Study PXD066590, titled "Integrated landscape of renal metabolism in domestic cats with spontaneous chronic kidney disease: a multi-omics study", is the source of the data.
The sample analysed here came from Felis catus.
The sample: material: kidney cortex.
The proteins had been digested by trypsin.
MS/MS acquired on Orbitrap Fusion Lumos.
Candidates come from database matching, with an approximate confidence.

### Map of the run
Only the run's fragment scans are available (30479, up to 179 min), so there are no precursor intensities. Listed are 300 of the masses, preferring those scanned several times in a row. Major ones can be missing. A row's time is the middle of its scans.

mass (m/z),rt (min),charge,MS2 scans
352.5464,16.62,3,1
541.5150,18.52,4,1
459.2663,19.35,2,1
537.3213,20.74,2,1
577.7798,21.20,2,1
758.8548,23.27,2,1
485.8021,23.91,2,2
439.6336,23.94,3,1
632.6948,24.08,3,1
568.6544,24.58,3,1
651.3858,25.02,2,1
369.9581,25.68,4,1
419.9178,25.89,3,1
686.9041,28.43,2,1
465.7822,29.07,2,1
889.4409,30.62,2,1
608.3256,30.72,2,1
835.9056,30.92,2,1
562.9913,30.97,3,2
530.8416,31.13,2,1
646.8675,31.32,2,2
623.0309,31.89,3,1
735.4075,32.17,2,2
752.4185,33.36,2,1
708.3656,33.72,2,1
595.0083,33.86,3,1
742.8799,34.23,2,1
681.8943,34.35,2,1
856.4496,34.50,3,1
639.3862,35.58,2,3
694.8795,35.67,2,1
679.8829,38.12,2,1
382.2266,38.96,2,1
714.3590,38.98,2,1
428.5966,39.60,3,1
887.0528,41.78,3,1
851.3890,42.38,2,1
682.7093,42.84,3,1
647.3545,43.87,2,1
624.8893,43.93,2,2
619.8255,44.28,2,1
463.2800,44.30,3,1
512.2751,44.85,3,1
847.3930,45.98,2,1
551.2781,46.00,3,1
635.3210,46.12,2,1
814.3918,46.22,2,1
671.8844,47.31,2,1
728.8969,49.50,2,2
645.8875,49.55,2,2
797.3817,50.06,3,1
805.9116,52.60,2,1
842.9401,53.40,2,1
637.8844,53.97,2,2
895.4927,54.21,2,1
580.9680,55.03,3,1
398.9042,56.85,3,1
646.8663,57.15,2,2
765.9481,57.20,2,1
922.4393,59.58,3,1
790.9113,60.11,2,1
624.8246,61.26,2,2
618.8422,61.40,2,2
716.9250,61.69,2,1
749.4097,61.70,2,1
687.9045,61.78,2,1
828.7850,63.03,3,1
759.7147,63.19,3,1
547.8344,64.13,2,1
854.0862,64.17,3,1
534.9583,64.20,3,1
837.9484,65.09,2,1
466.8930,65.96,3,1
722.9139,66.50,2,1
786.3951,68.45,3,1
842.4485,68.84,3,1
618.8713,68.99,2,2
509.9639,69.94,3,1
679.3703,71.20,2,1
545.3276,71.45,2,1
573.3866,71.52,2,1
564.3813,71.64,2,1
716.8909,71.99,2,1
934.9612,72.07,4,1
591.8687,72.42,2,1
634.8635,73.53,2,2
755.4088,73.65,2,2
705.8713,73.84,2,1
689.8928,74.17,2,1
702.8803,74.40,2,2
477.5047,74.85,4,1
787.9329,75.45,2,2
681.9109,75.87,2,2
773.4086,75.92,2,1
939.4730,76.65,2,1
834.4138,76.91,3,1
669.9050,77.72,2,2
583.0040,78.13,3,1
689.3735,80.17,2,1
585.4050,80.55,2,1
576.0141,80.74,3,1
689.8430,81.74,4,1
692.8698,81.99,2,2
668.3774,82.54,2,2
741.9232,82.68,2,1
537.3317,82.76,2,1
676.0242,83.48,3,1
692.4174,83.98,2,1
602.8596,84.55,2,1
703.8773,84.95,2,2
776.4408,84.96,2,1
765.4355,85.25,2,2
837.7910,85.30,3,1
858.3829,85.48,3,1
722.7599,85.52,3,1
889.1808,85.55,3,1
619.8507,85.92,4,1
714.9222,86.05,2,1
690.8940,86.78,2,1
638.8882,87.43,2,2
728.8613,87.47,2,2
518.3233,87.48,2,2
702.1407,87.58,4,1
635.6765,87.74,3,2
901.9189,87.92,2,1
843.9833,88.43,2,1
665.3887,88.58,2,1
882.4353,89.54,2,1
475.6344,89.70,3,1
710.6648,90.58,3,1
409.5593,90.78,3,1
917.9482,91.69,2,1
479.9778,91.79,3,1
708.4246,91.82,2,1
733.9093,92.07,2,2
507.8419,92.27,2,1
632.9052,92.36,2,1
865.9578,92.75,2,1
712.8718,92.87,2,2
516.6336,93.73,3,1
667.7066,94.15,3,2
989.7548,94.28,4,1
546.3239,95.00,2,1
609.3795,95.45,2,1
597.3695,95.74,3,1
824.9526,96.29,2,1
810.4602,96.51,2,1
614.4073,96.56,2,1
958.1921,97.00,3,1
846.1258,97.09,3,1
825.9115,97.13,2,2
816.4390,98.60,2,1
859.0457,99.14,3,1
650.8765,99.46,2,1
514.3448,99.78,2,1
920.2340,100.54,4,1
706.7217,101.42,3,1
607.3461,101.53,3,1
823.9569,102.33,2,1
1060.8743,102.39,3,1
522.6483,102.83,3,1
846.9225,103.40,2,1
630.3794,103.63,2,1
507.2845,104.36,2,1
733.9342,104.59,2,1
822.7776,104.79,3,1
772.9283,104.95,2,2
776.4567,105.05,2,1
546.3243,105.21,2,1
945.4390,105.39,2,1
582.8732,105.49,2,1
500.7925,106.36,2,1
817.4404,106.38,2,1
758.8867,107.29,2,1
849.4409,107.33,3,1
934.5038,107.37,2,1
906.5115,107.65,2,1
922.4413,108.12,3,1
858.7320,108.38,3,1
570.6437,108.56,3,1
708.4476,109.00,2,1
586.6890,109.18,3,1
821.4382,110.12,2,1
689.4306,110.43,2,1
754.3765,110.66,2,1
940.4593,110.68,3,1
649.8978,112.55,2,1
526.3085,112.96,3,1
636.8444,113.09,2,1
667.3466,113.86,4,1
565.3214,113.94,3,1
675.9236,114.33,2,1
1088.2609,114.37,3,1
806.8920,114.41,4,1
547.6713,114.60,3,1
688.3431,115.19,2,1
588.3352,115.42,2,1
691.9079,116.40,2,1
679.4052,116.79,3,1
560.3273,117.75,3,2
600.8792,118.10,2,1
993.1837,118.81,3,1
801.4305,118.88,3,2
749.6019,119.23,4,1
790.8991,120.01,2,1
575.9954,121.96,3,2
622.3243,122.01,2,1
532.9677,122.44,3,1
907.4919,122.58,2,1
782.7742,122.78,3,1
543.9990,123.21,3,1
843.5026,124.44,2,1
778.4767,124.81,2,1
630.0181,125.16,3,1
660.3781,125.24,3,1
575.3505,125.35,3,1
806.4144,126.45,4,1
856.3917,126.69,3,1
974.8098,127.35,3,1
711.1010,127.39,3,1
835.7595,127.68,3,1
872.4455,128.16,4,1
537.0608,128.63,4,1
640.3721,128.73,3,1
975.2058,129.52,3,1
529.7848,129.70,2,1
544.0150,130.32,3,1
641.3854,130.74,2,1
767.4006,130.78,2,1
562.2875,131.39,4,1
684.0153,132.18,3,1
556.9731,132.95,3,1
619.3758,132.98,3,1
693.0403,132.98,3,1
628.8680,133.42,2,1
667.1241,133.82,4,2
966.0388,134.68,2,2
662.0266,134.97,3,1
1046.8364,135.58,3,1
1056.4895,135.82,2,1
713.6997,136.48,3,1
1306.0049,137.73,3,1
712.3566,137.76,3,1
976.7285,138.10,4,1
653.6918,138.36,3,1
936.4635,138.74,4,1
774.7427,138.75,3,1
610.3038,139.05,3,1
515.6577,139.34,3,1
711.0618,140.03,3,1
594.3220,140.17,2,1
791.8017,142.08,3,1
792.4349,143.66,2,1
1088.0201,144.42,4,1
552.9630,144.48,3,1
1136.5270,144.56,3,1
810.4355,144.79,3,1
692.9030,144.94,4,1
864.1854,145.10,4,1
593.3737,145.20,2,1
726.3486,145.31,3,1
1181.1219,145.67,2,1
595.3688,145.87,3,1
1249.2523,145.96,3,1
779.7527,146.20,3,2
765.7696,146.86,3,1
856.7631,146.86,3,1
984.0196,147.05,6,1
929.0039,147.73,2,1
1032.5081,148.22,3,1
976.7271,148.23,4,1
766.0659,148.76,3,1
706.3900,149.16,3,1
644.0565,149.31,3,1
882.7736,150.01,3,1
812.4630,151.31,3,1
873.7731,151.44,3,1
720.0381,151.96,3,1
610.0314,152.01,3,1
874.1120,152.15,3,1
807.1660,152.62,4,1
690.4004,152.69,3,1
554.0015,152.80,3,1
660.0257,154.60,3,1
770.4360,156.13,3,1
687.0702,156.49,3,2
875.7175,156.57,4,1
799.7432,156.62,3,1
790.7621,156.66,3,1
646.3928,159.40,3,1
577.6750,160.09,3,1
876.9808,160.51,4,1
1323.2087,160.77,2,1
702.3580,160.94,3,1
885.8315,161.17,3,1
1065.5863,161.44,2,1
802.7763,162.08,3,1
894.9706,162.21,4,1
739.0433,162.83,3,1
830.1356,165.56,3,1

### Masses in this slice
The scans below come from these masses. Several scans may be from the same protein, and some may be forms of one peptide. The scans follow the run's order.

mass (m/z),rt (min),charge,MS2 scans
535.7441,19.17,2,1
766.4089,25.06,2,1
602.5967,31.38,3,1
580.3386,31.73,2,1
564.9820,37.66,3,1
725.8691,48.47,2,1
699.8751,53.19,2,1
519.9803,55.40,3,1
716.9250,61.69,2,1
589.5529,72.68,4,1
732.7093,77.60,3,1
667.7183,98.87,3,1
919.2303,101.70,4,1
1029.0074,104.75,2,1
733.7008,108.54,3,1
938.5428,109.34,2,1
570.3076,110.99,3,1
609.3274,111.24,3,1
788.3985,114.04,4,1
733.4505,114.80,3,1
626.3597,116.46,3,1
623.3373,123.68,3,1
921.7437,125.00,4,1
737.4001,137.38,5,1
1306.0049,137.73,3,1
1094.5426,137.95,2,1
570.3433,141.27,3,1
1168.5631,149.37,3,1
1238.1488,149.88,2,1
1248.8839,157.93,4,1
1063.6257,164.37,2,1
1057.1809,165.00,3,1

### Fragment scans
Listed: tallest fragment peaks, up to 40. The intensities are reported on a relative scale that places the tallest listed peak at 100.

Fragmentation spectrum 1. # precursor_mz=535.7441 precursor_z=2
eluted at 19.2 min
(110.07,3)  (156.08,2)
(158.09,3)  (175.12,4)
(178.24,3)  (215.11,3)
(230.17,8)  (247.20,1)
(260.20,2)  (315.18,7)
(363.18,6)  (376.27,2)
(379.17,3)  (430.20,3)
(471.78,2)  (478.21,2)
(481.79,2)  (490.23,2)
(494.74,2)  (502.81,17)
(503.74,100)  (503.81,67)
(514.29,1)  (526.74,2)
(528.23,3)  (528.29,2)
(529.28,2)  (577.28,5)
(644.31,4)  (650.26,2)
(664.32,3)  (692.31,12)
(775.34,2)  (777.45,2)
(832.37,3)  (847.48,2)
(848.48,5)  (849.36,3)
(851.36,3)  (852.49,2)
Annotation: y(1)+ +R = 175.12, y(3)+ +M(ox)G = 379.17, b(3)+ +(tmt)-TMD = 577.28, b(4)+ +D = 692.31, y(1)-NH3+ = 158.09, y(2)-NH3+ = 215.11, y(3)-CH4SO+ = 315.18, y(4)-CH4SO+ = 430.20, b(6)-CH4SO+ = 832.37, a(4)+ = 664.32, precursor-CH4SO++ = 503.74, precursor-H2O++ = 526.74, tag ion = 230.17
Ranking:
#1 (tmt)-TMDDM(ox)GR [90%]
Source protein: Amine oxidase (MAOB, A0ABI7VS46)

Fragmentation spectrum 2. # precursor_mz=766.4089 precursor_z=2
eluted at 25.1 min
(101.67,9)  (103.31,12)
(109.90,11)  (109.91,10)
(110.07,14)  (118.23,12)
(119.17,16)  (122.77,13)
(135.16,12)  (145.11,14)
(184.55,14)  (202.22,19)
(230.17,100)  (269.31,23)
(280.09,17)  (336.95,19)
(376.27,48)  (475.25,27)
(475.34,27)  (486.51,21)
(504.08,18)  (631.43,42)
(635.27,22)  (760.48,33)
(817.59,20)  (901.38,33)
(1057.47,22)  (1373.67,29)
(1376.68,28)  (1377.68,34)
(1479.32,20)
Annotation: y(1)+ +K(tmt) = 376.27, y(2)+ +V = 475.34, y(4)+ +GV = 631.43, y(5)+ +E = 760.48, b(2)+ +(tmt)-MN = 475.25, b(5)+ +C(cam)HE = 901.38, b(7)+ +GV = 1057.47, imm. H = 110.07, tag ion = 230.17
Ranking:
#1 (tmt)-MNC(cam)HEGVVK(tmt) [99%]
Source protein: Ribonuclease 4 (RNASE4, A0ABI7XWQ2)

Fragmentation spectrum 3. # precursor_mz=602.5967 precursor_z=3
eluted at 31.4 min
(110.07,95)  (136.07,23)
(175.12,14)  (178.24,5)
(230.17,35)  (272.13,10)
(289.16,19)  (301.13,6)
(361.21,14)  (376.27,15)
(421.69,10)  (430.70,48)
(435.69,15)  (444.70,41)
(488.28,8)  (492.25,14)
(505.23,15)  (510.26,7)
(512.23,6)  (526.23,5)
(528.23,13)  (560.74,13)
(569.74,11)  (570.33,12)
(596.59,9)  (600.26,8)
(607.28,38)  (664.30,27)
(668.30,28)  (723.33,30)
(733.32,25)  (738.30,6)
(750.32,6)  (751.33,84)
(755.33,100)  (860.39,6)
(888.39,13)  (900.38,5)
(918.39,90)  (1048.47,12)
Annotation: y(1)+ +R = 175.12, y(2)+ +N = 289.16, y(4)+ +SE = 505.23, y(5)+ +Y = 668.30, y(6)+ +S = 755.33, y(7)+ +Y = 918.39, y(8)++ +H = 528.23, y(10)++ +GS = 600.26, b(1)+ +(tmt)-M = 361.21, b(2)+ +M = 492.25, b(3)+ +N(deam) = 607.28, b(4)+ +G = 664.30, b(5)+ +S = 751.33, b(6)+ +H = 888.39, b(6)++ = 444.70, b(7)++ +Y = 526.23, b(8)++ +S = 569.74, y(2)-NH3+ = 272.13, y(6)-NH3+ = 738.30, y(7)-H2O+ = 900.38, b(5)-H2O+ = 733.32, b(6)-H2O++ = 435.69, b(8)-H2O++ = 560.74, a(5)+ = 723.33, a(6)+ = 860.39, precursor-H2O+++ = 596.59, internal-HY = 301.13, imm. H = 110.07, imm. Y = 136.07, tag ion = 230.17
Ranking:
#1 (tmt)-MMN(deam)GSHYSYSENR [99%]
Source protein: DJ-1/PfpI domain-containing protein (PARK7, A0ABI7ZWL6)

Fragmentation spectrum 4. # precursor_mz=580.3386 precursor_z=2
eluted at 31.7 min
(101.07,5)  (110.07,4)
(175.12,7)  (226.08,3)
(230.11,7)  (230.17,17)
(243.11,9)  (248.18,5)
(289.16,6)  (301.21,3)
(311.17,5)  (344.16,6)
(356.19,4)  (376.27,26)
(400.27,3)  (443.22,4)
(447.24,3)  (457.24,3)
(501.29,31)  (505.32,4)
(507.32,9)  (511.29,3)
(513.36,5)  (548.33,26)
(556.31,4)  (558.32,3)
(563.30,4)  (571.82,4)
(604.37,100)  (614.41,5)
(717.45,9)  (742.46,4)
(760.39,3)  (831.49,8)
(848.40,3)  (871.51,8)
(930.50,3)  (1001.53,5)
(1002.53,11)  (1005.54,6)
Annotation: y(1)+ +K(tmt) = 376.27, y(2)+ +M = 507.32, y(3)+ +P = 604.37, y(4)+ +L = 717.45, y(5)+ +N = 831.49, b(4)+ = 443.22, b(5)+ +L = 556.31, b(3)-H2O+ = 311.17, precursor-NH3++ = 571.82, internal-TQ = 230.11, internal-QN = 243.11, internal-TQN = 344.16, internal-QNL = 356.19, internal-TQNL = 457.24, imm. Q = 101.07, tag ion = 230.17
Ranking:
#1 VTQNLPMK(tmt) [99%]
Source protein: Uncharacterized protein (HNRNPUL2, A0ABI7YLJ9)

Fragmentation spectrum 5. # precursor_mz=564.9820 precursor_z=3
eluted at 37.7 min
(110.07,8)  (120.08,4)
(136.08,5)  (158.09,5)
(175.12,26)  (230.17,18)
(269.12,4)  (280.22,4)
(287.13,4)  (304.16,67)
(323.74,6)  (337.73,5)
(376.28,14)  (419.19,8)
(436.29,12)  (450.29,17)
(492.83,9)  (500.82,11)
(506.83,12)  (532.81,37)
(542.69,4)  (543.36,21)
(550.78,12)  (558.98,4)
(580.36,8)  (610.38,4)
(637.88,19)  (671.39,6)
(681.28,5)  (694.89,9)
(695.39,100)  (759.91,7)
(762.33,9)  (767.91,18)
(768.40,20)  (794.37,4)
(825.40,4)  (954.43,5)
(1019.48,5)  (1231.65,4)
Annotation: y(1)+ +R = 175.12, y(2)+ +E = 304.16, y(3)+ +D = 419.19, y(5)+ +FD = 681.28, y(6)+ +I = 794.37, y(8)+ +PQ = 1019.48, b(2)++ +(tmt)-K(tmt)S = 337.73, b(4)++ +PQ = 450.29, b(5)++ +I = 506.83, b(6)++ +F = 580.36, b(7)++ +D = 637.88, b(8)++ +D = 695.39, b(9)++ +E = 759.91, y(1)-NH3+ = 158.09, y(2)-NH3+ = 287.13, precursor-H2O+++ = 558.98, imm. F = 120.08, tag ion = 230.17
Ranking:
#1 (tmt)-K(tmt)SPQIFDDER [99%]
Source protein: Unconventional myosin-Id (MYO1E, A0ABI7Y7B4)

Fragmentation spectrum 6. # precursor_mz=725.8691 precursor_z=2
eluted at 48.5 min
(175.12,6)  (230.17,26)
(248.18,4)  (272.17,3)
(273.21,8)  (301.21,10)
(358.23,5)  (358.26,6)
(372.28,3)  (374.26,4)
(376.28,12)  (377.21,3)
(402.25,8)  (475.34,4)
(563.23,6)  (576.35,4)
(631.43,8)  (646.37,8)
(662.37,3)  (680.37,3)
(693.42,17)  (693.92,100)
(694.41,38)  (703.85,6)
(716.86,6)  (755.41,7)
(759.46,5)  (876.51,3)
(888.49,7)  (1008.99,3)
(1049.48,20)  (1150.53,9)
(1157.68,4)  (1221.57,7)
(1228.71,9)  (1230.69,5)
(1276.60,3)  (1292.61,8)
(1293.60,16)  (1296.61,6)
Annotation: y(1)+ +R = 175.12, y(5)+ = 563.23, y(9)+ = 1049.48, y(10)+ +T = 1150.53, b(1)+ +(tmt)-A = 301.21, b(2)+ +T = 402.25, b(4)+ +PF = 646.37, b(5)+ +I = 759.46, a(1)+ = 273.21, a(2)+ = 374.26, precursor-H2O++ = 716.86, tag ion = 230.17
Ranking:
#1 (tmt)-ATPFIEC(cam)NGGR [99%]
Source protein: Collagen IV NC1 domain-containing protein (COL4A2, A0ABI7WGK8)

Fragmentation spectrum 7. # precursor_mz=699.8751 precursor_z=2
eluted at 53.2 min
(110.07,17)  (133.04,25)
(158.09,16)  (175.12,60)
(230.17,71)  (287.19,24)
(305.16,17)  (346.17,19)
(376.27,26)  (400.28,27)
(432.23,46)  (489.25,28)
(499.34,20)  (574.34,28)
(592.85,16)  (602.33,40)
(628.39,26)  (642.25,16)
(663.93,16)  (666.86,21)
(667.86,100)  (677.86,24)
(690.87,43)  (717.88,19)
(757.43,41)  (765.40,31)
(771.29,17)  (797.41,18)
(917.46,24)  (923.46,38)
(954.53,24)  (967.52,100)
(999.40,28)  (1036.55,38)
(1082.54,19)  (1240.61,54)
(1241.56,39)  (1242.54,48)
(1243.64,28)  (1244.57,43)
Annotation: y(1)+ +R = 175.12, y(7)+ = 797.41, y(9)+ +GI = 967.52, y(10)+ +D = 1082.54, b(2)+ +(tmt)-SD = 432.23, b(3)+ +G = 489.25, b(4)+ +I = 602.33, b(5)+ +Y = 765.40, b(7)+ +TG = 923.46, b(8)+ +L = 1036.55, y(1)-NH3+ = 158.09, y(3)-NH3+ = 346.17, a(4)+ = 574.34, precursor-H2O++ = 690.87, tag ion = 230.17
Ranking:
#1 (tmt)-SDGIYTGLSTR [99%]
Source protein: High affinity immunoglobulin epsilon receptor subunit gamma (A0ABI7Y371)

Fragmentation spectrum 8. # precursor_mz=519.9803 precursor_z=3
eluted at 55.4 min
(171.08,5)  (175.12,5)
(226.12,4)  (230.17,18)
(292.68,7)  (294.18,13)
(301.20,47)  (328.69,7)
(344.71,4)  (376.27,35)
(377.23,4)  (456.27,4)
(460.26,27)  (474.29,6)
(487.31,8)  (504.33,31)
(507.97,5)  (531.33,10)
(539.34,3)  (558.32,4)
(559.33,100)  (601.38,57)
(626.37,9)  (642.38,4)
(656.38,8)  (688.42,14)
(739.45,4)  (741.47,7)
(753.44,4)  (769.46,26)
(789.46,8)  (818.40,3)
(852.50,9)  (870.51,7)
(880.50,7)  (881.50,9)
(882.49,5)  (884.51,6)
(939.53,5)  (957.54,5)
Annotation: y(1)+ +K(tmt) = 376.27, y(2)+ +Q = 504.33, y(3)+ +P = 601.38, y(3)++ = 301.20, y(4)+ +S = 688.42, y(4)++ = 344.71, y(5)+ +T = 789.46, b(2)+ +(tmt)-TE = 460.26, b(3)+ +V = 559.33, b(4)+ +P = 656.38, b(5)+ +L = 769.46, b(6)+ +T = 870.51, b(7)+ +S = 957.54, y(2)-NH3+ = 487.31, y(3)-NH3++ = 292.68, b(6)-H2O+ = 852.50, b(7)-H2O+ = 939.53, a(3)+ = 531.33, a(5)+ = 741.47, internal-PQ = 226.12, tag ion = 230.17
Ranking:
#1 (tmt)-TEVPLTSPQK(tmt) [99%]
Source protein: MD-2-related lipid-recognition domain-containing protein (GM2A, A0ABI7ZVF6)

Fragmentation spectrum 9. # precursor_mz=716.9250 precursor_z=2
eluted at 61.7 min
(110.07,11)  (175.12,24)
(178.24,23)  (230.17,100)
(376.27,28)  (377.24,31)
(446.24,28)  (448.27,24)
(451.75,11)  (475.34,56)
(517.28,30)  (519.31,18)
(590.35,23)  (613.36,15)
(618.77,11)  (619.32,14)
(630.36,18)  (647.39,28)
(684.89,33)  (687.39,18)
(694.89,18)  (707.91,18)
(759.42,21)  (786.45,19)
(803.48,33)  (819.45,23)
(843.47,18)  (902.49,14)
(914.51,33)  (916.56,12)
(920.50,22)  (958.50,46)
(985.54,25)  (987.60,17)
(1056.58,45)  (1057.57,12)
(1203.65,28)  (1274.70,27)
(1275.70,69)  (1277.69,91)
Annotation: y(1)+ +K(tmt) = 376.27, y(2)+ +V = 475.34, y(4)+ +GD = 647.39, y(6)+ +GV = 803.48, y(7)+ +L = 916.56, y(8)+ +A = 987.60, b(2)+ +(tmt)-SE = 446.24, b(3)+ +A = 517.28, b(4)+ +L = 630.36, b(5)+ +G = 687.39, b(6)+ +V = 786.45, b(7)+ +G = 843.47, b(8)+ +D = 958.50, b(9)+ +V = 1057.57, tag ion = 230.17
Ranking:
#1 (tmt)-SEALGVGDVK(tmt) [99%]
Source protein: Testin (TES, A0M8S5)
Likely also present: (tmt)-FAAATGATPIAGR (2+, m/z 716.91): y(1)+ = 175.12, b(2)+ = 448.27, b(3)+ = 519.31, b(4)+ = 590.35, b(7)+ = 819.45, y(10)+ = 914.51, b(8)+ = 920.50, y(11)+ = 985.54, y(12)+ = 1056.58

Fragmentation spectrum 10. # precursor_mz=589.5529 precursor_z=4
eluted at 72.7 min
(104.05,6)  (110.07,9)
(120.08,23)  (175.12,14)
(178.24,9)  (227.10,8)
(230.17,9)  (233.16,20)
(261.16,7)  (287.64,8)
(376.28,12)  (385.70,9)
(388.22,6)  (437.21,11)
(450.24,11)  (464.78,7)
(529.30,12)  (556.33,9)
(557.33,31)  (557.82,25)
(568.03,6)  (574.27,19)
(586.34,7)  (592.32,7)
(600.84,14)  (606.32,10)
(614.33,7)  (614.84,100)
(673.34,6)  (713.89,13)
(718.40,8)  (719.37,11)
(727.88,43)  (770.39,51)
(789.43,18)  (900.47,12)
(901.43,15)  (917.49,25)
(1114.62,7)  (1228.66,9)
Annotation: y(1)+ +R = 175.12, y(3)+ +FD = 437.21, y(4)+ +H = 574.27, y(4)++ = 287.64, y(5)+ +V = 673.34, y(6)+ +P = 770.39, y(6)++ = 385.70, y(7)+ +M = 901.43, b(6)++ = 464.78, b(7)++ +E = 529.30, b(8)+ +G = 1114.62, b(8)++ = 557.82, b(9)+ +N = 1228.66, b(9)++ = 614.84, b(11)++ +PE = 727.88, b(9)-NH3++ = 606.32, b(11)-NH3++ = 719.37, internal-PE = 227.10, imm. M = 104.05, imm. H = 110.07, imm. F = 120.08, tag ion = 230.17
Ranking:
#1 (tmt)-RVVIAC(cam)EGNPEMPVHFDR [99%]
Source protein: Ribonuclease 4 (RNASE4, A0ABI7XWQ2)

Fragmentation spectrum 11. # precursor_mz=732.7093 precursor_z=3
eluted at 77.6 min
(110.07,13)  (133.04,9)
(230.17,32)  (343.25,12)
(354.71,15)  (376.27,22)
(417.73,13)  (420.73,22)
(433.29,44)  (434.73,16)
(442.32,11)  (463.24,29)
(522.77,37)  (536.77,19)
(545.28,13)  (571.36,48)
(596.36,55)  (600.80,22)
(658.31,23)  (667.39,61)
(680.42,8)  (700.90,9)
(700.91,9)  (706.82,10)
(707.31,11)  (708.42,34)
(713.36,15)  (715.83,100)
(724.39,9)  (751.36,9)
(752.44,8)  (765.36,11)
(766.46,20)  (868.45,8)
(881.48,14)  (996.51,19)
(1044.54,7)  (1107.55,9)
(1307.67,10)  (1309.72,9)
Annotation: y(1)+ +K(tmt) = 376.27, y(2)+ +G = 433.29, y(3)+ +Y = 596.36, y(4)+ +A = 667.39, y(5)+ +V = 766.46, y(6)+ +D = 881.48, y(7)+ +D = 996.51, b(1)+ +(tmt)-L = 343.25, b(2)+ +V = 442.32, b(3)+ +E = 571.36, b(4)+ +H = 708.42, b(4)++ = 354.71, b(5)+ +C(cam) = 868.45, b(5)++ = 434.73, b(6)++ +G = 463.24, b(7)++ +F = 536.77, b(8)++ +Q = 600.80, b(9)++ +D = 658.31, b(10)++ +D = 715.83, b(11)++ +V = 765.36, y(8)-NH3+ = 1107.55, b(10)-H2O++ = 706.82, b(10)-NH3++ = 707.31, a(4)+ = 680.42, imm. H = 110.07, imm. C(cam) = 133.04, tag ion = 230.17
Ranking:
#1 (tmt)-LVEHC(cam)GFQDDVAYGK(tmt) [99%]
Source protein: Unconventional myosin-Id (MYO1E, A0ABI7Y7B4)

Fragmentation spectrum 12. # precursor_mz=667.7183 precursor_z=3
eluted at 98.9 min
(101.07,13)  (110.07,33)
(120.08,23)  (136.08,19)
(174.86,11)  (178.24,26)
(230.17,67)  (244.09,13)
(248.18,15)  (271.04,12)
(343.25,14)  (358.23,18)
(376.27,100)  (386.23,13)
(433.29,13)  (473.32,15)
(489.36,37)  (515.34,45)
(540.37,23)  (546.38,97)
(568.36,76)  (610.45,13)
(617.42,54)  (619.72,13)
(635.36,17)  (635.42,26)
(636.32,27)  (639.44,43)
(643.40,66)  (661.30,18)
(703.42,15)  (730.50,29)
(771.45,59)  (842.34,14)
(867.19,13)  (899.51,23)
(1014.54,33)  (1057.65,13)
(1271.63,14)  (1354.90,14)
Annotation: y(1)+ +K(tmt) = 376.27, y(2)+ +L = 489.36, y(3)+ +G = 546.38, y(4)+ +A = 617.42, y(5)+ +L = 730.50, b(3)+ +(tmt)-ATL = 515.34, b(4)+ +Q = 643.40, b(5)+ +Q = 771.45, b(6)+ +Q = 899.51, b(7)+ +D = 1014.54, b(9)+ +QE = 1271.63, internal-QD = 244.09, imm. Q = 101.07, tag ion = 230.17
Ranking:
#1 (tmt)-ATLQQQDQELAGLK(tmt) [99%]
Source protein: Nuclear mitotic apparatus protein 1 N-terminal hook domain-containing protein (NUMA1, A0ABI8A9V2)

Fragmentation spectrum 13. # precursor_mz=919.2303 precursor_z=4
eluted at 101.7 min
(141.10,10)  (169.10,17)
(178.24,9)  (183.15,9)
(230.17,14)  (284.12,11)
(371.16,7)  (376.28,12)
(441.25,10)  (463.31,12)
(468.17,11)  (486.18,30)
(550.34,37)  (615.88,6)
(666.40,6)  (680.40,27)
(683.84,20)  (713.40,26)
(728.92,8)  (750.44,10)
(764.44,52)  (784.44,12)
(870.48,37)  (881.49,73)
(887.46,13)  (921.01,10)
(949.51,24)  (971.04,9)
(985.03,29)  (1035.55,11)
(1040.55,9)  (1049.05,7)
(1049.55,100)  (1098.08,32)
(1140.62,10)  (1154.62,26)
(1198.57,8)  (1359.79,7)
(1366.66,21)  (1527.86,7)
Annotation: y(1)+ +K(tmt) = 376.28, y(2)+ +S = 463.31, y(3)+ +S = 550.34, y(4)+ +Y = 713.40, y(5)+ +A = 784.44, y(6)+ +P = 881.49, y(6)++ = 441.25, y(9)+ +DSD = 1198.57, y(11)+ +PA = 1366.66, y(11)++ = 683.84, b(7)++ = 615.88, b(8)+ +E = 1359.79, b(8)++ = 680.40, b(9)++ +P = 728.92, b(10)+ +A = 1527.86, b(10)++ = 764.44, b(12)++ +PD = 870.48, b(13)++ +T = 921.01, b(14)++ +G = 949.51, b(15)++ +A = 985.03, b(16)++ +E = 1049.55, b(17)++ +P = 1098.08, b(18)++ +I = 1154.62, b(16)-H2O++ = 1040.55, internal-PA-CO = 141.10, internal-PA = 169.10, internal-APD = 284.12, internal-PDTG = 371.16, internal-PADSD = 486.18, tag ion = 230.17
Ranking:
#1 (tmt)-IQVSSEK(tmt)EPAPDTGAEPIPADSDPAYSSK(tmt) [99%]
Source protein: DBC1/CARP1 catalytically inactive NUDIX hydrolase domain-containing protein (CCAR2, A0ABI8A8M2)

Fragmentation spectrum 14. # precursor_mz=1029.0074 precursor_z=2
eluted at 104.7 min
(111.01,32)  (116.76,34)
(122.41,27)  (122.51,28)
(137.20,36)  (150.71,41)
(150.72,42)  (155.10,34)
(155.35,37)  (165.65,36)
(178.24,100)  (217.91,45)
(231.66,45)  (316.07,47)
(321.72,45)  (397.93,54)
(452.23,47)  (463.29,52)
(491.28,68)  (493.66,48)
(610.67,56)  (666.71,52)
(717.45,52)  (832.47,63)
Annotation: b(2)+ +(tmt)-NF = 491.28, b(4)+ +IL = 717.45, b(5)+ +D = 832.47, a(2)+ = 463.29
Ranking:
#1 (tmt)-NFILDQC(cam)NVYNSGQR [60%]
Source protein: Uncharacterized protein (HNRNPUL2, A0ABI7YLJ9), if the peptide is right

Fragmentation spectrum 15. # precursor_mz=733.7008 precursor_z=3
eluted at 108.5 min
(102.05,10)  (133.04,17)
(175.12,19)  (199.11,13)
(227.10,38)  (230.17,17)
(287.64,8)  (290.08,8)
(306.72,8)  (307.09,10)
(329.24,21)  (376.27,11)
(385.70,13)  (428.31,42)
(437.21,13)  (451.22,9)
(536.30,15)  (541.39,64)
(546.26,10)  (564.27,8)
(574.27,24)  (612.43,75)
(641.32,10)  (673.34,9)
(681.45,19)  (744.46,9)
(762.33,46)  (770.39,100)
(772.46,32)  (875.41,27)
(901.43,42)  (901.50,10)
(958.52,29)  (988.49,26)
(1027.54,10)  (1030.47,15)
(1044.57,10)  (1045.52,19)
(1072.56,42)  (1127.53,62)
Relative to scan 10, this peptide measures about 156.10 Da lighter. Recurring here: scan 10's y(1)+, y(3)+, y(4)+, y(4)++, y(5)+, y(6)+, y(6)++ and y(7)+. Shifted by that mass: that scan's b(8)+ to 958.52 (b(7)+ here), b(9)+ to 1072.56 (b(8)+ here).
Annotation: y(1)+ +R = 175.12, y(3)+ +FD = 437.21, y(4)+ +H = 574.27, y(4)++ = 287.64, y(5)+ +V = 673.34, y(6)+ +P = 770.39, y(6)++ = 385.70, y(7)+ +M = 901.43, y(7)++ = 451.22, y(8)+ +E = 1030.47, y(9)+ +P = 1127.53, y(9)++ = 564.27, b(1)+ +(tmt)-V = 329.24, b(2)+ +V = 428.31, b(3)+ +I = 541.39, b(4)+ +A = 612.43, b(5)+ +C(cam) = 772.46, b(6)+ +E = 901.50, b(7)+ +G = 958.52, b(8)+ +N = 1072.56, a(5)+ = 744.46, a(8)+ = 1044.57, internal-PE-CO = 199.11, internal-PE = 227.10, internal-C(cam)E = 290.08, imm. E = 102.05, imm. C(cam) = 133.04, tag ion = 230.17
Ranking:
#1 (tmt)-VVIAC(cam)EGNPEMPVHFDR [99%]
Source protein: Ribonuclease 4 (RNASE4, A0ABI7XWQ2)
Likely also present: (tmt)-EQC(cam)DLLGPGMADM(ox)C(cam)K(tmt) (3+, m/z 733.68): y(1)+ = 376.27, y(2)+ = 536.30, b(4)+ = 762.33, b(5)+ = 875.41, b(6)+ = 988.49, b(7)+ = 1045.52

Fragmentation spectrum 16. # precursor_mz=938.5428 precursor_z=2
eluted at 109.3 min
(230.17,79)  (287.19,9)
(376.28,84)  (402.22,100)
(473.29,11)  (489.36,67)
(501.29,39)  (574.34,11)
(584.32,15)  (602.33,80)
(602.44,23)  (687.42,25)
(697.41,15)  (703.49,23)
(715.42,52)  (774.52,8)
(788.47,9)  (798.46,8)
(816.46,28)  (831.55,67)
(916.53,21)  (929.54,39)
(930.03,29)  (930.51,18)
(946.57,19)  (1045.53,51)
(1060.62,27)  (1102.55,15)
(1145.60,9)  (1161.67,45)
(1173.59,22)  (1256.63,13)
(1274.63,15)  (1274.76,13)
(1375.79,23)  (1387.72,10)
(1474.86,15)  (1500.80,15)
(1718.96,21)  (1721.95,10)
Annotation: y(1)+ +K(tmt) = 376.28, y(2)+ +L = 489.36, y(3)+ +I = 602.44, y(4)+ +T = 703.49, y(5)+ +A = 774.52, y(6)+ +G = 831.55, y(7)+ +D = 946.57, y(8)+ +N = 1060.62, y(9)+ +T = 1161.67, y(11)+ +TI = 1375.79, y(12)+ +V = 1474.86, b(1)+ +(tmt)-G = 287.19, b(2)+ +D = 402.22, b(3)+ +V = 501.29, b(4)+ +T = 602.33, b(5)+ +I = 715.42, b(6)+ +T = 816.46, b(7)+ +N = 930.51, b(8)+ +D = 1045.53, b(9)+ +G = 1102.55, b(10)+ +A = 1173.59, b(11)+ +T = 1274.63, b(12)+ +I = 1387.72, b(13)+ +L = 1500.80, b(4)-H2O+ = 584.32, b(5)-H2O+ = 697.41, b(6)-H2O+ = 798.46, b(11)-H2O+ = 1256.63, a(3)+ = 473.29, a(4)+ = 574.34, a(5)+ = 687.42, a(6)+ = 788.47, a(10)+ = 1145.60, precursor-H2O++ = 929.54, precursor-NH3++ = 930.03, tag ion = 230.17
Ranking:
#1 (tmt)-GDVTITNDGATILK(tmt) [99%]
Source protein: T-complex protein 1 subunit delta (CCT4, A0ABI7VRY6)

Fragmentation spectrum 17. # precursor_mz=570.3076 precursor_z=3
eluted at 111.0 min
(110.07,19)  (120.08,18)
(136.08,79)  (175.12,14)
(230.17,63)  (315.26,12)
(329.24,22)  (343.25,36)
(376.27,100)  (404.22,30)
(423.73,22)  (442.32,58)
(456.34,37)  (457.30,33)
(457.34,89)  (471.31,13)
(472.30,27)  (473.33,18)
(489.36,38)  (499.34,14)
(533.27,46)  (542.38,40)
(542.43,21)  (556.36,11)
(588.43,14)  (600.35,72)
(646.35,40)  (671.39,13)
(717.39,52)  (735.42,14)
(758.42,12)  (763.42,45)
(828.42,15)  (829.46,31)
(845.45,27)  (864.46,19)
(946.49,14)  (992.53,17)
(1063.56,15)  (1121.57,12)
Annotation: y(1)+ +R = 175.12, y(4)+ +TAG = 404.22, y(5)+ +E = 533.27, y(6)+ +I = 646.35, y(7)+ +A = 717.39, y(8)+ +Q = 845.45, y(9)+ +T = 946.49, b(1)+ +(tmt)-L = 343.25, b(2)+ +E = 472.30, b(3)+ +Q = 600.35, b(4)+ +Y = 763.42, b(5)+ +T = 864.46, b(6)+ +Q = 992.53, b(7)+ +A = 1063.56, y(8)-NH3+ = 828.42, a(1)+ = 315.26, a(4)+ = 735.42, imm. Y = 136.08, tag ion = 230.17
Ranking:
#1 (tmt)-LEQYTQAIETAGR [99%]
Source protein: Lymphocyte specific protein 1 (LSP1, A0ABI7W3R6)

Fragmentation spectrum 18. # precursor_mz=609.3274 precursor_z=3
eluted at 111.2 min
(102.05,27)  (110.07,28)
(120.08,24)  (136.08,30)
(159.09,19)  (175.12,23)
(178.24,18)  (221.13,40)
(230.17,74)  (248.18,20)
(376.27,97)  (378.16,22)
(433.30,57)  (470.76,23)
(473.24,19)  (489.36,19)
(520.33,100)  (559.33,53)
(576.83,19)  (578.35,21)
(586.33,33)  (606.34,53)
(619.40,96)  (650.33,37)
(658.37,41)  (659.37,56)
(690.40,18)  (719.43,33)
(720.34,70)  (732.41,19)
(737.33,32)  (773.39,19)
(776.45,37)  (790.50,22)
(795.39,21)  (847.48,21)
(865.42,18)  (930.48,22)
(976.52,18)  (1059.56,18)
Annotation: y(1)+ +R = 175.12, y(5)+ = 650.33, b(3)+ +(tmt)-YNV = 606.34, b(4)+ +L = 719.43, b(5)+ +G = 776.45, b(6)+ +A = 847.48, b(7)+ +E = 976.52, y(4)-CH4SO+ = 473.24, y(5)-CH4SO+ = 586.33, b(8)-H2O+ = 1059.56, a(3)+ = 578.35, imm. E = 102.05, imm. Y = 136.08, tag ion = 230.17
Ranking:
#1 (tmt)-YNVLGAETVISQM(ox)R [99%]
Source protein: Uncharacterized protein (HNRNPUL2, A0ABI7YLJ9)

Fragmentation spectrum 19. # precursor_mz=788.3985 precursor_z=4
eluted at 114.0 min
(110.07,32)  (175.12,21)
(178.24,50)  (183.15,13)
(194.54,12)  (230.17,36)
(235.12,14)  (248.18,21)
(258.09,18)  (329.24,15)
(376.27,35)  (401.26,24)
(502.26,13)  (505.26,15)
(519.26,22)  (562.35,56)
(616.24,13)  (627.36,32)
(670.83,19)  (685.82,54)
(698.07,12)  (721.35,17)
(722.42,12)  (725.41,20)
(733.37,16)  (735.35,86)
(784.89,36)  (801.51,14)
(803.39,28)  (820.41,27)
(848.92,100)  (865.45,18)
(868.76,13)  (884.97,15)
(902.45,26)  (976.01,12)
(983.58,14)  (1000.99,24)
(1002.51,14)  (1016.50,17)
Annotation: y(1)+ +K(tmt) = 376.27, y(2)+ +W = 562.35, y(3)+ +Y = 725.41, y(8)++ = 670.83, b(10)++ = 685.82, b(11)++ +V = 735.35, b(12)++ +V = 784.89, b(13)++ +A = 820.41, b(14)++ +G = 848.92, internal-PC(cam) = 258.09, internal-PC(cam)TEQ = 616.24, imm. H = 110.07, tag ion = 230.17
Ranking:
#1 (tmt)-GRDHC(cam)GIESEVVAGIPC(cam)TEQYWK(tmt) via the M+1 peak [90%]
Source protein: Cathepsin B (CTSB, A0ABI7WT34)

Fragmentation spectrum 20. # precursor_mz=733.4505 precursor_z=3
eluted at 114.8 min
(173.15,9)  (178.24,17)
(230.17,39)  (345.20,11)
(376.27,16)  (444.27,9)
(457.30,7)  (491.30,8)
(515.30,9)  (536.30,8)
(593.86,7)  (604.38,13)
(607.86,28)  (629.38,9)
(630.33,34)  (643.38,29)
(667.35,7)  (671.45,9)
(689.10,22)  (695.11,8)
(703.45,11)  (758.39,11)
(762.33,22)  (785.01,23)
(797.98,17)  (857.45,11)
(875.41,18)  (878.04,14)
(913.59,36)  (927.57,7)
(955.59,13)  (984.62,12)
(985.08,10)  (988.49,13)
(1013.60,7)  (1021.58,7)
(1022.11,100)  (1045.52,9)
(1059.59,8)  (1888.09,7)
Annotation: y(2)+ +K(tmt)D = 491.30, y(3)+ +L = 604.38, y(4)+ +V = 703.45, y(6)+ +PL = 913.59, y(6)++ = 457.30, y(7)+ +A = 984.62, y(8)++ +K(tmt) = 671.45, y(10)++ +QV = 785.01, y(12)++ +AD = 878.04, y(13)++ +V = 927.57, b(1)+ +(tmt)-D = 345.20, b(2)+ +V = 444.27, b(3)+ +A = 515.30, b(4)+ +D = 630.33, b(5)+ +Q = 758.39, b(6)+ +V = 857.45, b(7)++ +K(tmt) = 607.86, b(8)++ +A = 643.38, b(11)++ +PLV = 797.98, tag ion = 230.17
Ranking:
#1 (tmt)-DVADQVK(tmt)APLVLK(tmt)D [99%]
Source protein: DJ-1/PfpI domain-containing protein (PARK7, A0ABI7ZWL6)

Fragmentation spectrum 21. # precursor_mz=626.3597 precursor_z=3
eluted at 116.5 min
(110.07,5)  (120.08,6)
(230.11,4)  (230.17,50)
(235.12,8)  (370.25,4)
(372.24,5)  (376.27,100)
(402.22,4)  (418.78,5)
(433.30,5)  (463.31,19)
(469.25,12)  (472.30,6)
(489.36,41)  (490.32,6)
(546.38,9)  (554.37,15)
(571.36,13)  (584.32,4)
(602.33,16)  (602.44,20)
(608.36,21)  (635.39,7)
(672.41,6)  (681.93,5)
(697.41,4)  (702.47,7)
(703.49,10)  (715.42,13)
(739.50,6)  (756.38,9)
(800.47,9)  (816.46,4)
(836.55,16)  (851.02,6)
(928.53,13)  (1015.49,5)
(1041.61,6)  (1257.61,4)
Relative to scan 16, this peptide measures about 0.99 Da heavier. Shared peaks include that scan's b(2)+, b(4)+, b(5)+, b(6)+, y(1)+, y(2)+, y(3)+ and y(4)+.
Annotation: y(1)+ +K(tmt) = 376.27, y(2)+ +L = 489.36, y(3)+ +I = 602.44, y(4)+ +T = 703.49, b(2)+ +(tmt)-GD = 402.22, b(4)+ +VT = 602.33, b(5)+ +I = 715.42, b(6)+ +T = 816.46, b(4)-H2O+ = 584.32, b(5)-H2O+ = 697.41, b(11)-H2O+ = 1257.61, internal-GAT = 230.11, tag ion = 230.17
Ranking:
#1 (tmt)-GDVTITN(deam)DGATILK(tmt) [90%]
Source protein: T-complex protein 1 subunit delta (CCT4, A0ABI7VRY6)

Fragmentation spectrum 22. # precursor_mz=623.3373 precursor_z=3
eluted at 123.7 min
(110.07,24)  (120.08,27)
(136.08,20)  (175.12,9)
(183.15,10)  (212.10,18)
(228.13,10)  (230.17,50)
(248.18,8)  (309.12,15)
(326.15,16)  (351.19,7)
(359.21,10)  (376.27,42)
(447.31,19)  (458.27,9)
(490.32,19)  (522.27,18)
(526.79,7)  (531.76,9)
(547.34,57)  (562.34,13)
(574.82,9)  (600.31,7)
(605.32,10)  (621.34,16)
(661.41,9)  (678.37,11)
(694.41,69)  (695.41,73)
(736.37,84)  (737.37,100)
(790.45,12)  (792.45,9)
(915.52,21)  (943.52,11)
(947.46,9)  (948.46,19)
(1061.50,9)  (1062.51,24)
Annotation: y(1)+ +K(tmt) = 376.27, y(2)+ +N = 490.32, y(3)+ +G = 547.34, y(4)+ +F = 694.41, b(1)+ +(tmt)-E = 359.21, b(2)+ +Y = 522.27, b(3)+ +V = 621.34, b(4)+ +D = 736.37, b(6)+ +PN = 947.46, b(7)+ +N = 1061.50, internal-PN = 212.10, internal-NI = 228.13, internal-PNN = 326.15, imm. F = 120.08, imm. Y = 136.08, tag ion = 230.17
Ranking:
#1 (tmt)-EYVDPNNIFGNK(tmt) [99%]
Source protein: Alkylglycerone-phosphate synthase (AGPS, A0ABI7ZJI6)

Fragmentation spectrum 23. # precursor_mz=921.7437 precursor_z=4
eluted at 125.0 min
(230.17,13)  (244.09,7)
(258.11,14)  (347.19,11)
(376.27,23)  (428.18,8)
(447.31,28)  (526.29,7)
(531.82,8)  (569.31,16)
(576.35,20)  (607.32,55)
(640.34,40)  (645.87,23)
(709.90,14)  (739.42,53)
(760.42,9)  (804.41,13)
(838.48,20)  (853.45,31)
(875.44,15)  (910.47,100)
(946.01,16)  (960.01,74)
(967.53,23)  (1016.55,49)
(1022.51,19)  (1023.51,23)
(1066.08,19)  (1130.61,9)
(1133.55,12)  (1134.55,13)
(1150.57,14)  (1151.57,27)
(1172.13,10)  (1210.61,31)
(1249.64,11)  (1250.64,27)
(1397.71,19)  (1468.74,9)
Annotation: y(1)+ +K(tmt) = 376.27, y(2)+ +A = 447.31, y(3)+ +E = 576.35, y(4)+ +Y = 739.42, y(5)+ +V = 838.48, y(6)+ +E = 967.53, y(8)+ +N(deam)Q = 1210.61, b(7)++ = 531.82, b(9)++ +ID = 645.87, b(10)++ +Q = 709.90, b(11)++ +T = 760.42, b(12)+++ +G = 526.29, b(13)++ +E = 853.45, b(13)+++ = 569.31, b(14)++ +N = 910.47, b(14)+++ = 607.32, b(15)++ +V = 960.01, b(15)+++ = 640.34, b(16)++ +L = 1016.55, b(17)++ +V = 1066.08, b(18)++ +E = 1130.61, b(19)-H2O++ = 1172.13, internal-DQ = 244.09, internal-QE = 258.11, tag ion = 230.17
Ranking:
#1 (tmt)-LERPVTHIDQTGENVLVETLN(deam)QEVYEAK(tmt) [80%]
#2 (tmt)-LERPVTHIDQTGENVLVETLNQ(deam)EVYEAK(tmt) [20%]
The peaks do not settle the modification site.
Source protein: Amine oxidase (MAOB, A0ABI7VS46)

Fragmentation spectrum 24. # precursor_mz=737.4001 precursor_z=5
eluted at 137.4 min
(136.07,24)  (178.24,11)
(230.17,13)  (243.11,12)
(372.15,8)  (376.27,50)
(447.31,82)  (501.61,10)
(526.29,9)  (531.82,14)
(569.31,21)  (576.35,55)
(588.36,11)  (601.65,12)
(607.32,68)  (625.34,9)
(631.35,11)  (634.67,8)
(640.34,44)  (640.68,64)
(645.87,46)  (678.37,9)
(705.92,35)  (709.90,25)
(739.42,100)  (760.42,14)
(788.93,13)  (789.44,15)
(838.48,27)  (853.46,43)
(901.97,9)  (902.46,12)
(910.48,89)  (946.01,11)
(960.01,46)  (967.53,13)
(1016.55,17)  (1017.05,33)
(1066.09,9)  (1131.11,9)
Annotation: y(1)+ +K(tmt) = 376.27, y(2)+ +A = 447.31, y(3)+ +E = 576.35, y(4)+ +Y = 739.42, y(5)+ +V = 838.48, y(6)+ +E = 967.53, b(7)++ = 531.82, b(8)++ +I = 588.36, b(9)++ +D = 645.87, b(10)++ +Q = 709.90, b(11)++ +T = 760.42, b(12)++ +G = 788.93, b(12)+++ = 526.29, b(13)++ +E = 853.46, b(13)+++ = 569.31, b(14)++ +N = 910.48, b(14)+++ = 607.32, b(15)++ +V = 960.01, b(15)+++ = 640.34, b(16)++ +L = 1016.55, b(17)++ +V = 1066.09, b(14)-NH3++ = 901.97, internal-NQ = 243.11, internal-NQE = 372.15, imm. Y = 136.07, tag ion = 230.17, b(15)+++ isotope = 640.68, b(12)++ isotope = 789.44, b(14)-NH3++ isotope = 902.46, b(16)++ isotope = 1017.05
Ranking:
#1 (tmt)-LERPVTHIDQTGENVLVETLNQEVYEAK(tmt) [99%]
Source protein: Amine oxidase (MAOB, A0ABI7VS46)

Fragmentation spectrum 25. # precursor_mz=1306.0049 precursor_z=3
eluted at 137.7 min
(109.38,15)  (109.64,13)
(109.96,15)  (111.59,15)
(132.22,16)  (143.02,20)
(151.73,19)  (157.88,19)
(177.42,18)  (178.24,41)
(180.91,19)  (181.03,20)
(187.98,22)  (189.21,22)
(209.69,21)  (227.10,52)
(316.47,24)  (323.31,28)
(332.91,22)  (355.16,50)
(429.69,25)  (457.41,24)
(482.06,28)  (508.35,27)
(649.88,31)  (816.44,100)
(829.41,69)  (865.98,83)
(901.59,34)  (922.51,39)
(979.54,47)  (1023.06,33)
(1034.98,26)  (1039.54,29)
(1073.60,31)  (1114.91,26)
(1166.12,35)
Annotation: y(8)+ = 829.41, y(10)+ +PL = 1039.54, b(5)+ = 901.59, b(10)++ = 649.88, b(13)++ +FGE = 816.44, b(14)++ +V = 865.98, b(15)++ +L = 922.51, b(16)++ +N = 979.54, b(17)++ +S = 1023.06, b(20)++ +TAN = 1166.12, internal-EP = 227.10, internal-PEQ = 355.16
Ranking:
#1 (tmt)-VGGTK(tmt)PAGGDFGEVLNSTANASATSEPLPEQTQGGL [90%]
Source protein: Tumor protein D52 (TPD52, A0ABI7W8N9)

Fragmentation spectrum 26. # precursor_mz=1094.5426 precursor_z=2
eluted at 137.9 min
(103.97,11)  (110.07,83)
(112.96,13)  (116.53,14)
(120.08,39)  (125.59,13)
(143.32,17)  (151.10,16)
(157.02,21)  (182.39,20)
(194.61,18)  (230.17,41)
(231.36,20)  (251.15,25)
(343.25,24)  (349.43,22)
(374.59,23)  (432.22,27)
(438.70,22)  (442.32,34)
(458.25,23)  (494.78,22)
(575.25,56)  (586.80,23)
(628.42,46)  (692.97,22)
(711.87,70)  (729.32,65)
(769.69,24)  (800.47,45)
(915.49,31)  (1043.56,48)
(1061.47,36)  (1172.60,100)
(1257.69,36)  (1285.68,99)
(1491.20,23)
Annotation: b(1)+ +(tmt)-I = 343.25, b(2)+ +V = 442.32, b(4)+ +SV = 628.42, b(6)+ +GD = 800.47, b(7)+ +D = 915.49, b(8)+ +Q = 1043.56, b(9)+ +E = 1172.60, b(10)+ +I = 1285.68, b(11)++ +H = 711.87, a(10)+ = 1257.69, internal-IH = 251.15, imm. H = 110.07, tag ion = 230.17
Ranking:
#1 (tmt)-IVSVGDDQEIHIYDC(cam)PV [99%]
Source protein: Superkiller complex protein 8 (WDR61, A0ABI7Z344)

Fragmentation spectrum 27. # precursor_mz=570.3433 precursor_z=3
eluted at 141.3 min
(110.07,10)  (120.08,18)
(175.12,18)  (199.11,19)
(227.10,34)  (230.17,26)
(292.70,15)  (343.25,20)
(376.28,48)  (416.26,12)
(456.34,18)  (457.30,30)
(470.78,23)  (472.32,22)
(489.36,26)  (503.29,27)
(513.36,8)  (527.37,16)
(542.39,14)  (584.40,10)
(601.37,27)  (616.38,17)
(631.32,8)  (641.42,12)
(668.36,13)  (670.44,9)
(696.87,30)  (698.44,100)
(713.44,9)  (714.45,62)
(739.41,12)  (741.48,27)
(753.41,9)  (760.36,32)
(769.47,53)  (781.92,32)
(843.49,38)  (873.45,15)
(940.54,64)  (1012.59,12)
Annotation: y(1)+ +R = 175.12, y(4)+ +LAL = 472.32, y(5)+ +E = 601.37, y(6)+ +I = 714.45, y(7)+ +E = 843.49, y(8)+ +P = 940.54, y(8)++ = 470.78, b(1)+ +(tmt)-L = 343.25, b(2)+ +I = 456.34, b(3)+ +A = 527.37, b(4)+ +G = 584.40, b(5)+ +G = 641.42, b(6)+ +G = 698.44, b(7)+ +A = 769.47, a(6)+ = 670.44, a(7)+ = 741.48, internal-PE-CO = 199.11, internal-PE = 227.10, tag ion = 230.17
Ranking:
#1 (tmt)-LIAGGGAPEIELALR [99%]
Source protein: T-complex protein 1 subunit delta (CCT4, A0ABI7VRY6)

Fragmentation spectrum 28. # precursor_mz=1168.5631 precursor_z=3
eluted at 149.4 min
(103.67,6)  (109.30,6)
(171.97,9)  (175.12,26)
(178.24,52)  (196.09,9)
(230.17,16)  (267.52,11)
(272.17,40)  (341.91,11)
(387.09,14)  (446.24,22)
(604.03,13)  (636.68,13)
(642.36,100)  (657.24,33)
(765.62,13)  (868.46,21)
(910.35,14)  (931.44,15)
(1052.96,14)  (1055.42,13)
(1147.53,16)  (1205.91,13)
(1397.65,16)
Annotation: y(1)+ +R = 175.12, y(7)+ = 931.44, y(9)+ +SE = 1147.53, b(2)+ +(tmt)-TD = 446.24, b(4)+ +PV = 642.36, b(6)+ +PE = 868.46, b(11)+ = 1397.65, internal-PEEGED = 657.24, tag ion = 230.17
Ranking:
#1 (tmt)-TDPVPEEGEDVAATISATETLSEEEQQELR via the M+1 peak [60%]
Source protein: Tumor protein D52 (TPD52, A0ABI7W8N9), if the peptide is right

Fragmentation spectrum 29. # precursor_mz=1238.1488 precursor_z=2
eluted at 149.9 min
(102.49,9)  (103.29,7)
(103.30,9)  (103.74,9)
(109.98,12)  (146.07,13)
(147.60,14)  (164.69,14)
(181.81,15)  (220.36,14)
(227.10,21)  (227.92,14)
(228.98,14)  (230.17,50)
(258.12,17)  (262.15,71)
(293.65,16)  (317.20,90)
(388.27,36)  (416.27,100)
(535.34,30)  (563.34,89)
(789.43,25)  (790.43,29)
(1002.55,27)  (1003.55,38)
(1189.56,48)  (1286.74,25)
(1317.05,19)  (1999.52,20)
Annotation: y(2)+ +SR = 262.15, y(11)+ = 1189.56, b(1)+ +(tmt)-S = 317.20, b(2)+ +V = 416.27, b(3)+ +F = 563.34, b(5)+ +PE = 789.43, b(7)+ +VN = 1002.55, a(2)+ = 388.27, a(3)+ = 535.34, internal-PE = 227.10, tag ion = 230.17, b(5)+ isotope = 790.43, b(7)+ isotope = 1003.55
Ranking:
#1 (tmt)-SVFPEVNIVAPGIC(cam)IGNTDSR via the M+1 peak [90%]
Source protein: Peptidase M20 dimerisation domain-containing protein (PM20D1, A0ABI7XTH0)

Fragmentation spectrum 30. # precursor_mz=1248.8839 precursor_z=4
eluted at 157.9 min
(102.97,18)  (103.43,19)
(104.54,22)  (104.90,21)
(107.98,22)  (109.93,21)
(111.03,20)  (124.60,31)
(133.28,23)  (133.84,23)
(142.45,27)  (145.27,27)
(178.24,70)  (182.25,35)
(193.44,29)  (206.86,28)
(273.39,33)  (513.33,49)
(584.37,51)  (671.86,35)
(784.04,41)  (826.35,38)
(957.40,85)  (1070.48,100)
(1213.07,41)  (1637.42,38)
Annotation: y(2)+ +HK(tmt) = 513.33, y(3)+ +A = 584.37, b(5)+ = 826.35, b(6)+ +M = 957.40, b(7)+ +I = 1070.48
Ranking:
#1 (tmt)-DYC(cam)GTMIIEGEEAPIAYTLDDTK(tmt)PDGNYAAIMGFILAHK(tmt) via the M+1 peak [60%]
Source protein: Amine oxidase (MAOB, A0ABI7VS46), if the peptide is right

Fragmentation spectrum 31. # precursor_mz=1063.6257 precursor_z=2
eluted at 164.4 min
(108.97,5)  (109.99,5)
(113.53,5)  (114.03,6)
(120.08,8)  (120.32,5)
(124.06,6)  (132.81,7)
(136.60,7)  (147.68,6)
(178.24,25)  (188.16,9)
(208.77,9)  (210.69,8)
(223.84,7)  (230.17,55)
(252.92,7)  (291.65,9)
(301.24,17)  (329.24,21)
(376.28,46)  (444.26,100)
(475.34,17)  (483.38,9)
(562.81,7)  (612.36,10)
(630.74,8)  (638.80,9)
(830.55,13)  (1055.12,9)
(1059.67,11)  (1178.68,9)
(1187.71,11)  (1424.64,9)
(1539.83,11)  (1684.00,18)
Annotation: y(1)+ +K(tmt) = 376.28, y(2)+ +V = 475.34, y(5)+ +LEL = 830.55, b(1)+ +(tmt)-V = 329.24, b(2)+ +D = 444.26, b(4)+ +PA = 612.36, a(1)+ = 301.24, tag ion = 230.17
Ranking:
#1 (tmt)-VDPAQTVQEVLELVK(tmt) [90%]
Source protein: Peptidase M20 dimerisation domain-containing protein (PM20D1, A0ABI7XTH0)

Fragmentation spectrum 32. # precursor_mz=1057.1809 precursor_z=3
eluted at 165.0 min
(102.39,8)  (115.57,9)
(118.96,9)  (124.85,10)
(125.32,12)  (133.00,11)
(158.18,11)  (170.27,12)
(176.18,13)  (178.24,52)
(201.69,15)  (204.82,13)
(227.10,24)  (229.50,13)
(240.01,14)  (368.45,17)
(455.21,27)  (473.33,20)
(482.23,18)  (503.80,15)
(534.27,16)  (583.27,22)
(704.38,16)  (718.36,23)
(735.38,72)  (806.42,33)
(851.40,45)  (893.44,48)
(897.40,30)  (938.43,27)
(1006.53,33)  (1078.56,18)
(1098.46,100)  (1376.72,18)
Annotation: y(4)+ = 482.23, y(7)+ +PGV = 735.38, y(8)+ +A = 806.42, y(9)+ +S = 893.44, y(10)+ +L = 1006.53, y(14)+ = 1376.72, b(5)+ = 851.40, b(6)+ +S = 938.43, b(7)+ +C(cam) = 1098.46, y(7)-NH3+ = 718.36, internal-PE = 227.10, internal-PELD = 455.21, internal-PELDQ = 583.27
Ranking:
#1 (tmt)-DDYEVSC(cam)PELDQLVEAALSAPGVYGSR [90%]
Source protein: Galactokinase 1 (GALK1, A0ABI8ADJ5)

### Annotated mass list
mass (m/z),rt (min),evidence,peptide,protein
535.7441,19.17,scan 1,(tmt)-TMDDM(ox)GR,MAOB
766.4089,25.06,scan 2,(tmt)-MNC(cam)HEGVVK(tmt),RNASE4
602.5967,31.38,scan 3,(tmt)-MMN(deam)GSHYSYSENR,PARK7
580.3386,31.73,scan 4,VTQNLPMK(tmt),HNRNPUL2
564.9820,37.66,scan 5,(tmt)-K(tmt)SPQIFDDER,MYO1E
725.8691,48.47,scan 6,(tmt)-ATPFIEC(cam)NGGR,COL4A2
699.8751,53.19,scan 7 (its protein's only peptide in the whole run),(tmt)-SDGIYTGLSTR,High affinity immunoglobulin epsilon receptor subunit gamma (A0ABI7Y371) (rests on one peptide)
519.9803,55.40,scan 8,(tmt)-TEVPLTSPQK(tmt),GM2A
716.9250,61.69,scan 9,(tmt)-SEALGVGDVK(tmt),TES
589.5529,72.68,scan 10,(tmt)-RVVIAC(cam)EGNPEMPVHFDR,RNASE4
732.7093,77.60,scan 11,(tmt)-LVEHC(cam)GFQDDVAYGK(tmt),MYO1E
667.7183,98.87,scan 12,(tmt)-ATLQQQDQELAGLK(tmt),NUMA1
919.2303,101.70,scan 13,(tmt)-IQVSSEK(tmt)EPAPDTGAEPIPADSDPAYSSK(tmt),CCAR2
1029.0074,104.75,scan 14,(tmt)-NFILDQC(cam)NVYNSGQR (uncertain),"HNRNPUL2, if the peptide is right"
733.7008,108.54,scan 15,(tmt)-VVIAC(cam)EGNPEMPVHFDR,RNASE4
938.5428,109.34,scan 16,(tmt)-GDVTITNDGATILK(tmt),CCT4
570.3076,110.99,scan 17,(tmt)-LEQYTQAIETAGR,LSP1
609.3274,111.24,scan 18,(tmt)-YNVLGAETVISQM(ox)R,HNRNPUL2
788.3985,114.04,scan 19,(tmt)-GRDHC(cam)GIESEVVAGIPC(cam)TEQYWK(tmt) via the M+1 peak,CTSB
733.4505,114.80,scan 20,(tmt)-DVADQVK(tmt)APLVLK(tmt)D,PARK7
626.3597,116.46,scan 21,(tmt)-GDVTITN(deam)DGATILK(tmt),CCT4
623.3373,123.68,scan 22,(tmt)-EYVDPNNIFGNK(tmt),AGPS
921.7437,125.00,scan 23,(tmt)-LERPVTHIDQTGENVLVETLN(deam)QEVYEAK(tmt) (site uncertain),MAOB
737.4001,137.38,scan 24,(tmt)-LERPVTHIDQTGENVLVETLNQEVYEAK(tmt),MAOB
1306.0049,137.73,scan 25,(tmt)-VGGTK(tmt)PAGGDFGEVLNSTANASATSEPLPEQTQGGL,TPD52
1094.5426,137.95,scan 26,(tmt)-IVSVGDDQEIHIYDC(cam)PV,WDR61
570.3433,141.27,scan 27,(tmt)-LIAGGGAPEIELALR,CCT4
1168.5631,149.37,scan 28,(tmt)-TDPVPEEGEDVAATISATETLSEEEQQELR via the M+1 peak (uncertain),"TPD52, if the peptide is right"
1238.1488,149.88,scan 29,(tmt)-SVFPEVNIVAPGIC(cam)IGNTDSR via the M+1 peak,PM20D1
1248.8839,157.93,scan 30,(tmt)-DYC(cam)GTMIIEGEEAPIAYTLDDTK(tmt)PDGNYAAIMGFILAHK(tmt) via the M+1 peak (uncertain),"MAOB, if the peptide is right"
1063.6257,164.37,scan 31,(tmt)-VDPAQTVQEVLELVK(tmt),PM20D1
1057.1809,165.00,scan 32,(tmt)-DDYEVSC(cam)PELDQLVEAALSAPGVYGSR,GALK1

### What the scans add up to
- Scans 1, 23 and 24: 2 peptides of Amine oxidase (MAOB, A0ABI7VS46). These scans cover residues 123-129 and 233-260 of its 522 residues. Scan 30 may belong here too.
- Scans 2, 10 and 15: 3 peptides of Ribonuclease 4 (RNASE4, A0ABI7XWQ2). These scans cover residues 95-103 and 128-145 of its 145 residues.
- Scans 3 and 20: 2 peptides of DJ-1/PfpI domain-containing protein (PARK7, A0ABI7ZWL6). These scans cover residues 113-125 and 156-169 of its 169 residues.
- Scans 4 and 18: 2 peptides of Uncharacterized protein (HNRNPUL2, A0ABI7YLJ9). These scans cover residues 299-306 and 482-495 of its 747 residues. Scan 14 may belong here too.
- Scans 5 and 11: 2 peptides of Unconventional myosin-Id (MYO1E, A0ABI7Y7B4). These scans cover residues 652-661 and 718-732 of its 1062 residues.
- Scans 16, 21 and 27: 2 peptides of T-complex protein 1 subunit delta (CCT4, A0ABI7VRY6). These scans cover residues 155-168 and 510-524 of its 628 residues.
- Scans 29 and 31: 2 peptides of Peptidase M20 dimerisation domain-containing protein (PM20D1, A0ABI7XTH0). These scans cover residues 365-379 and 419-439 of its 503 residues.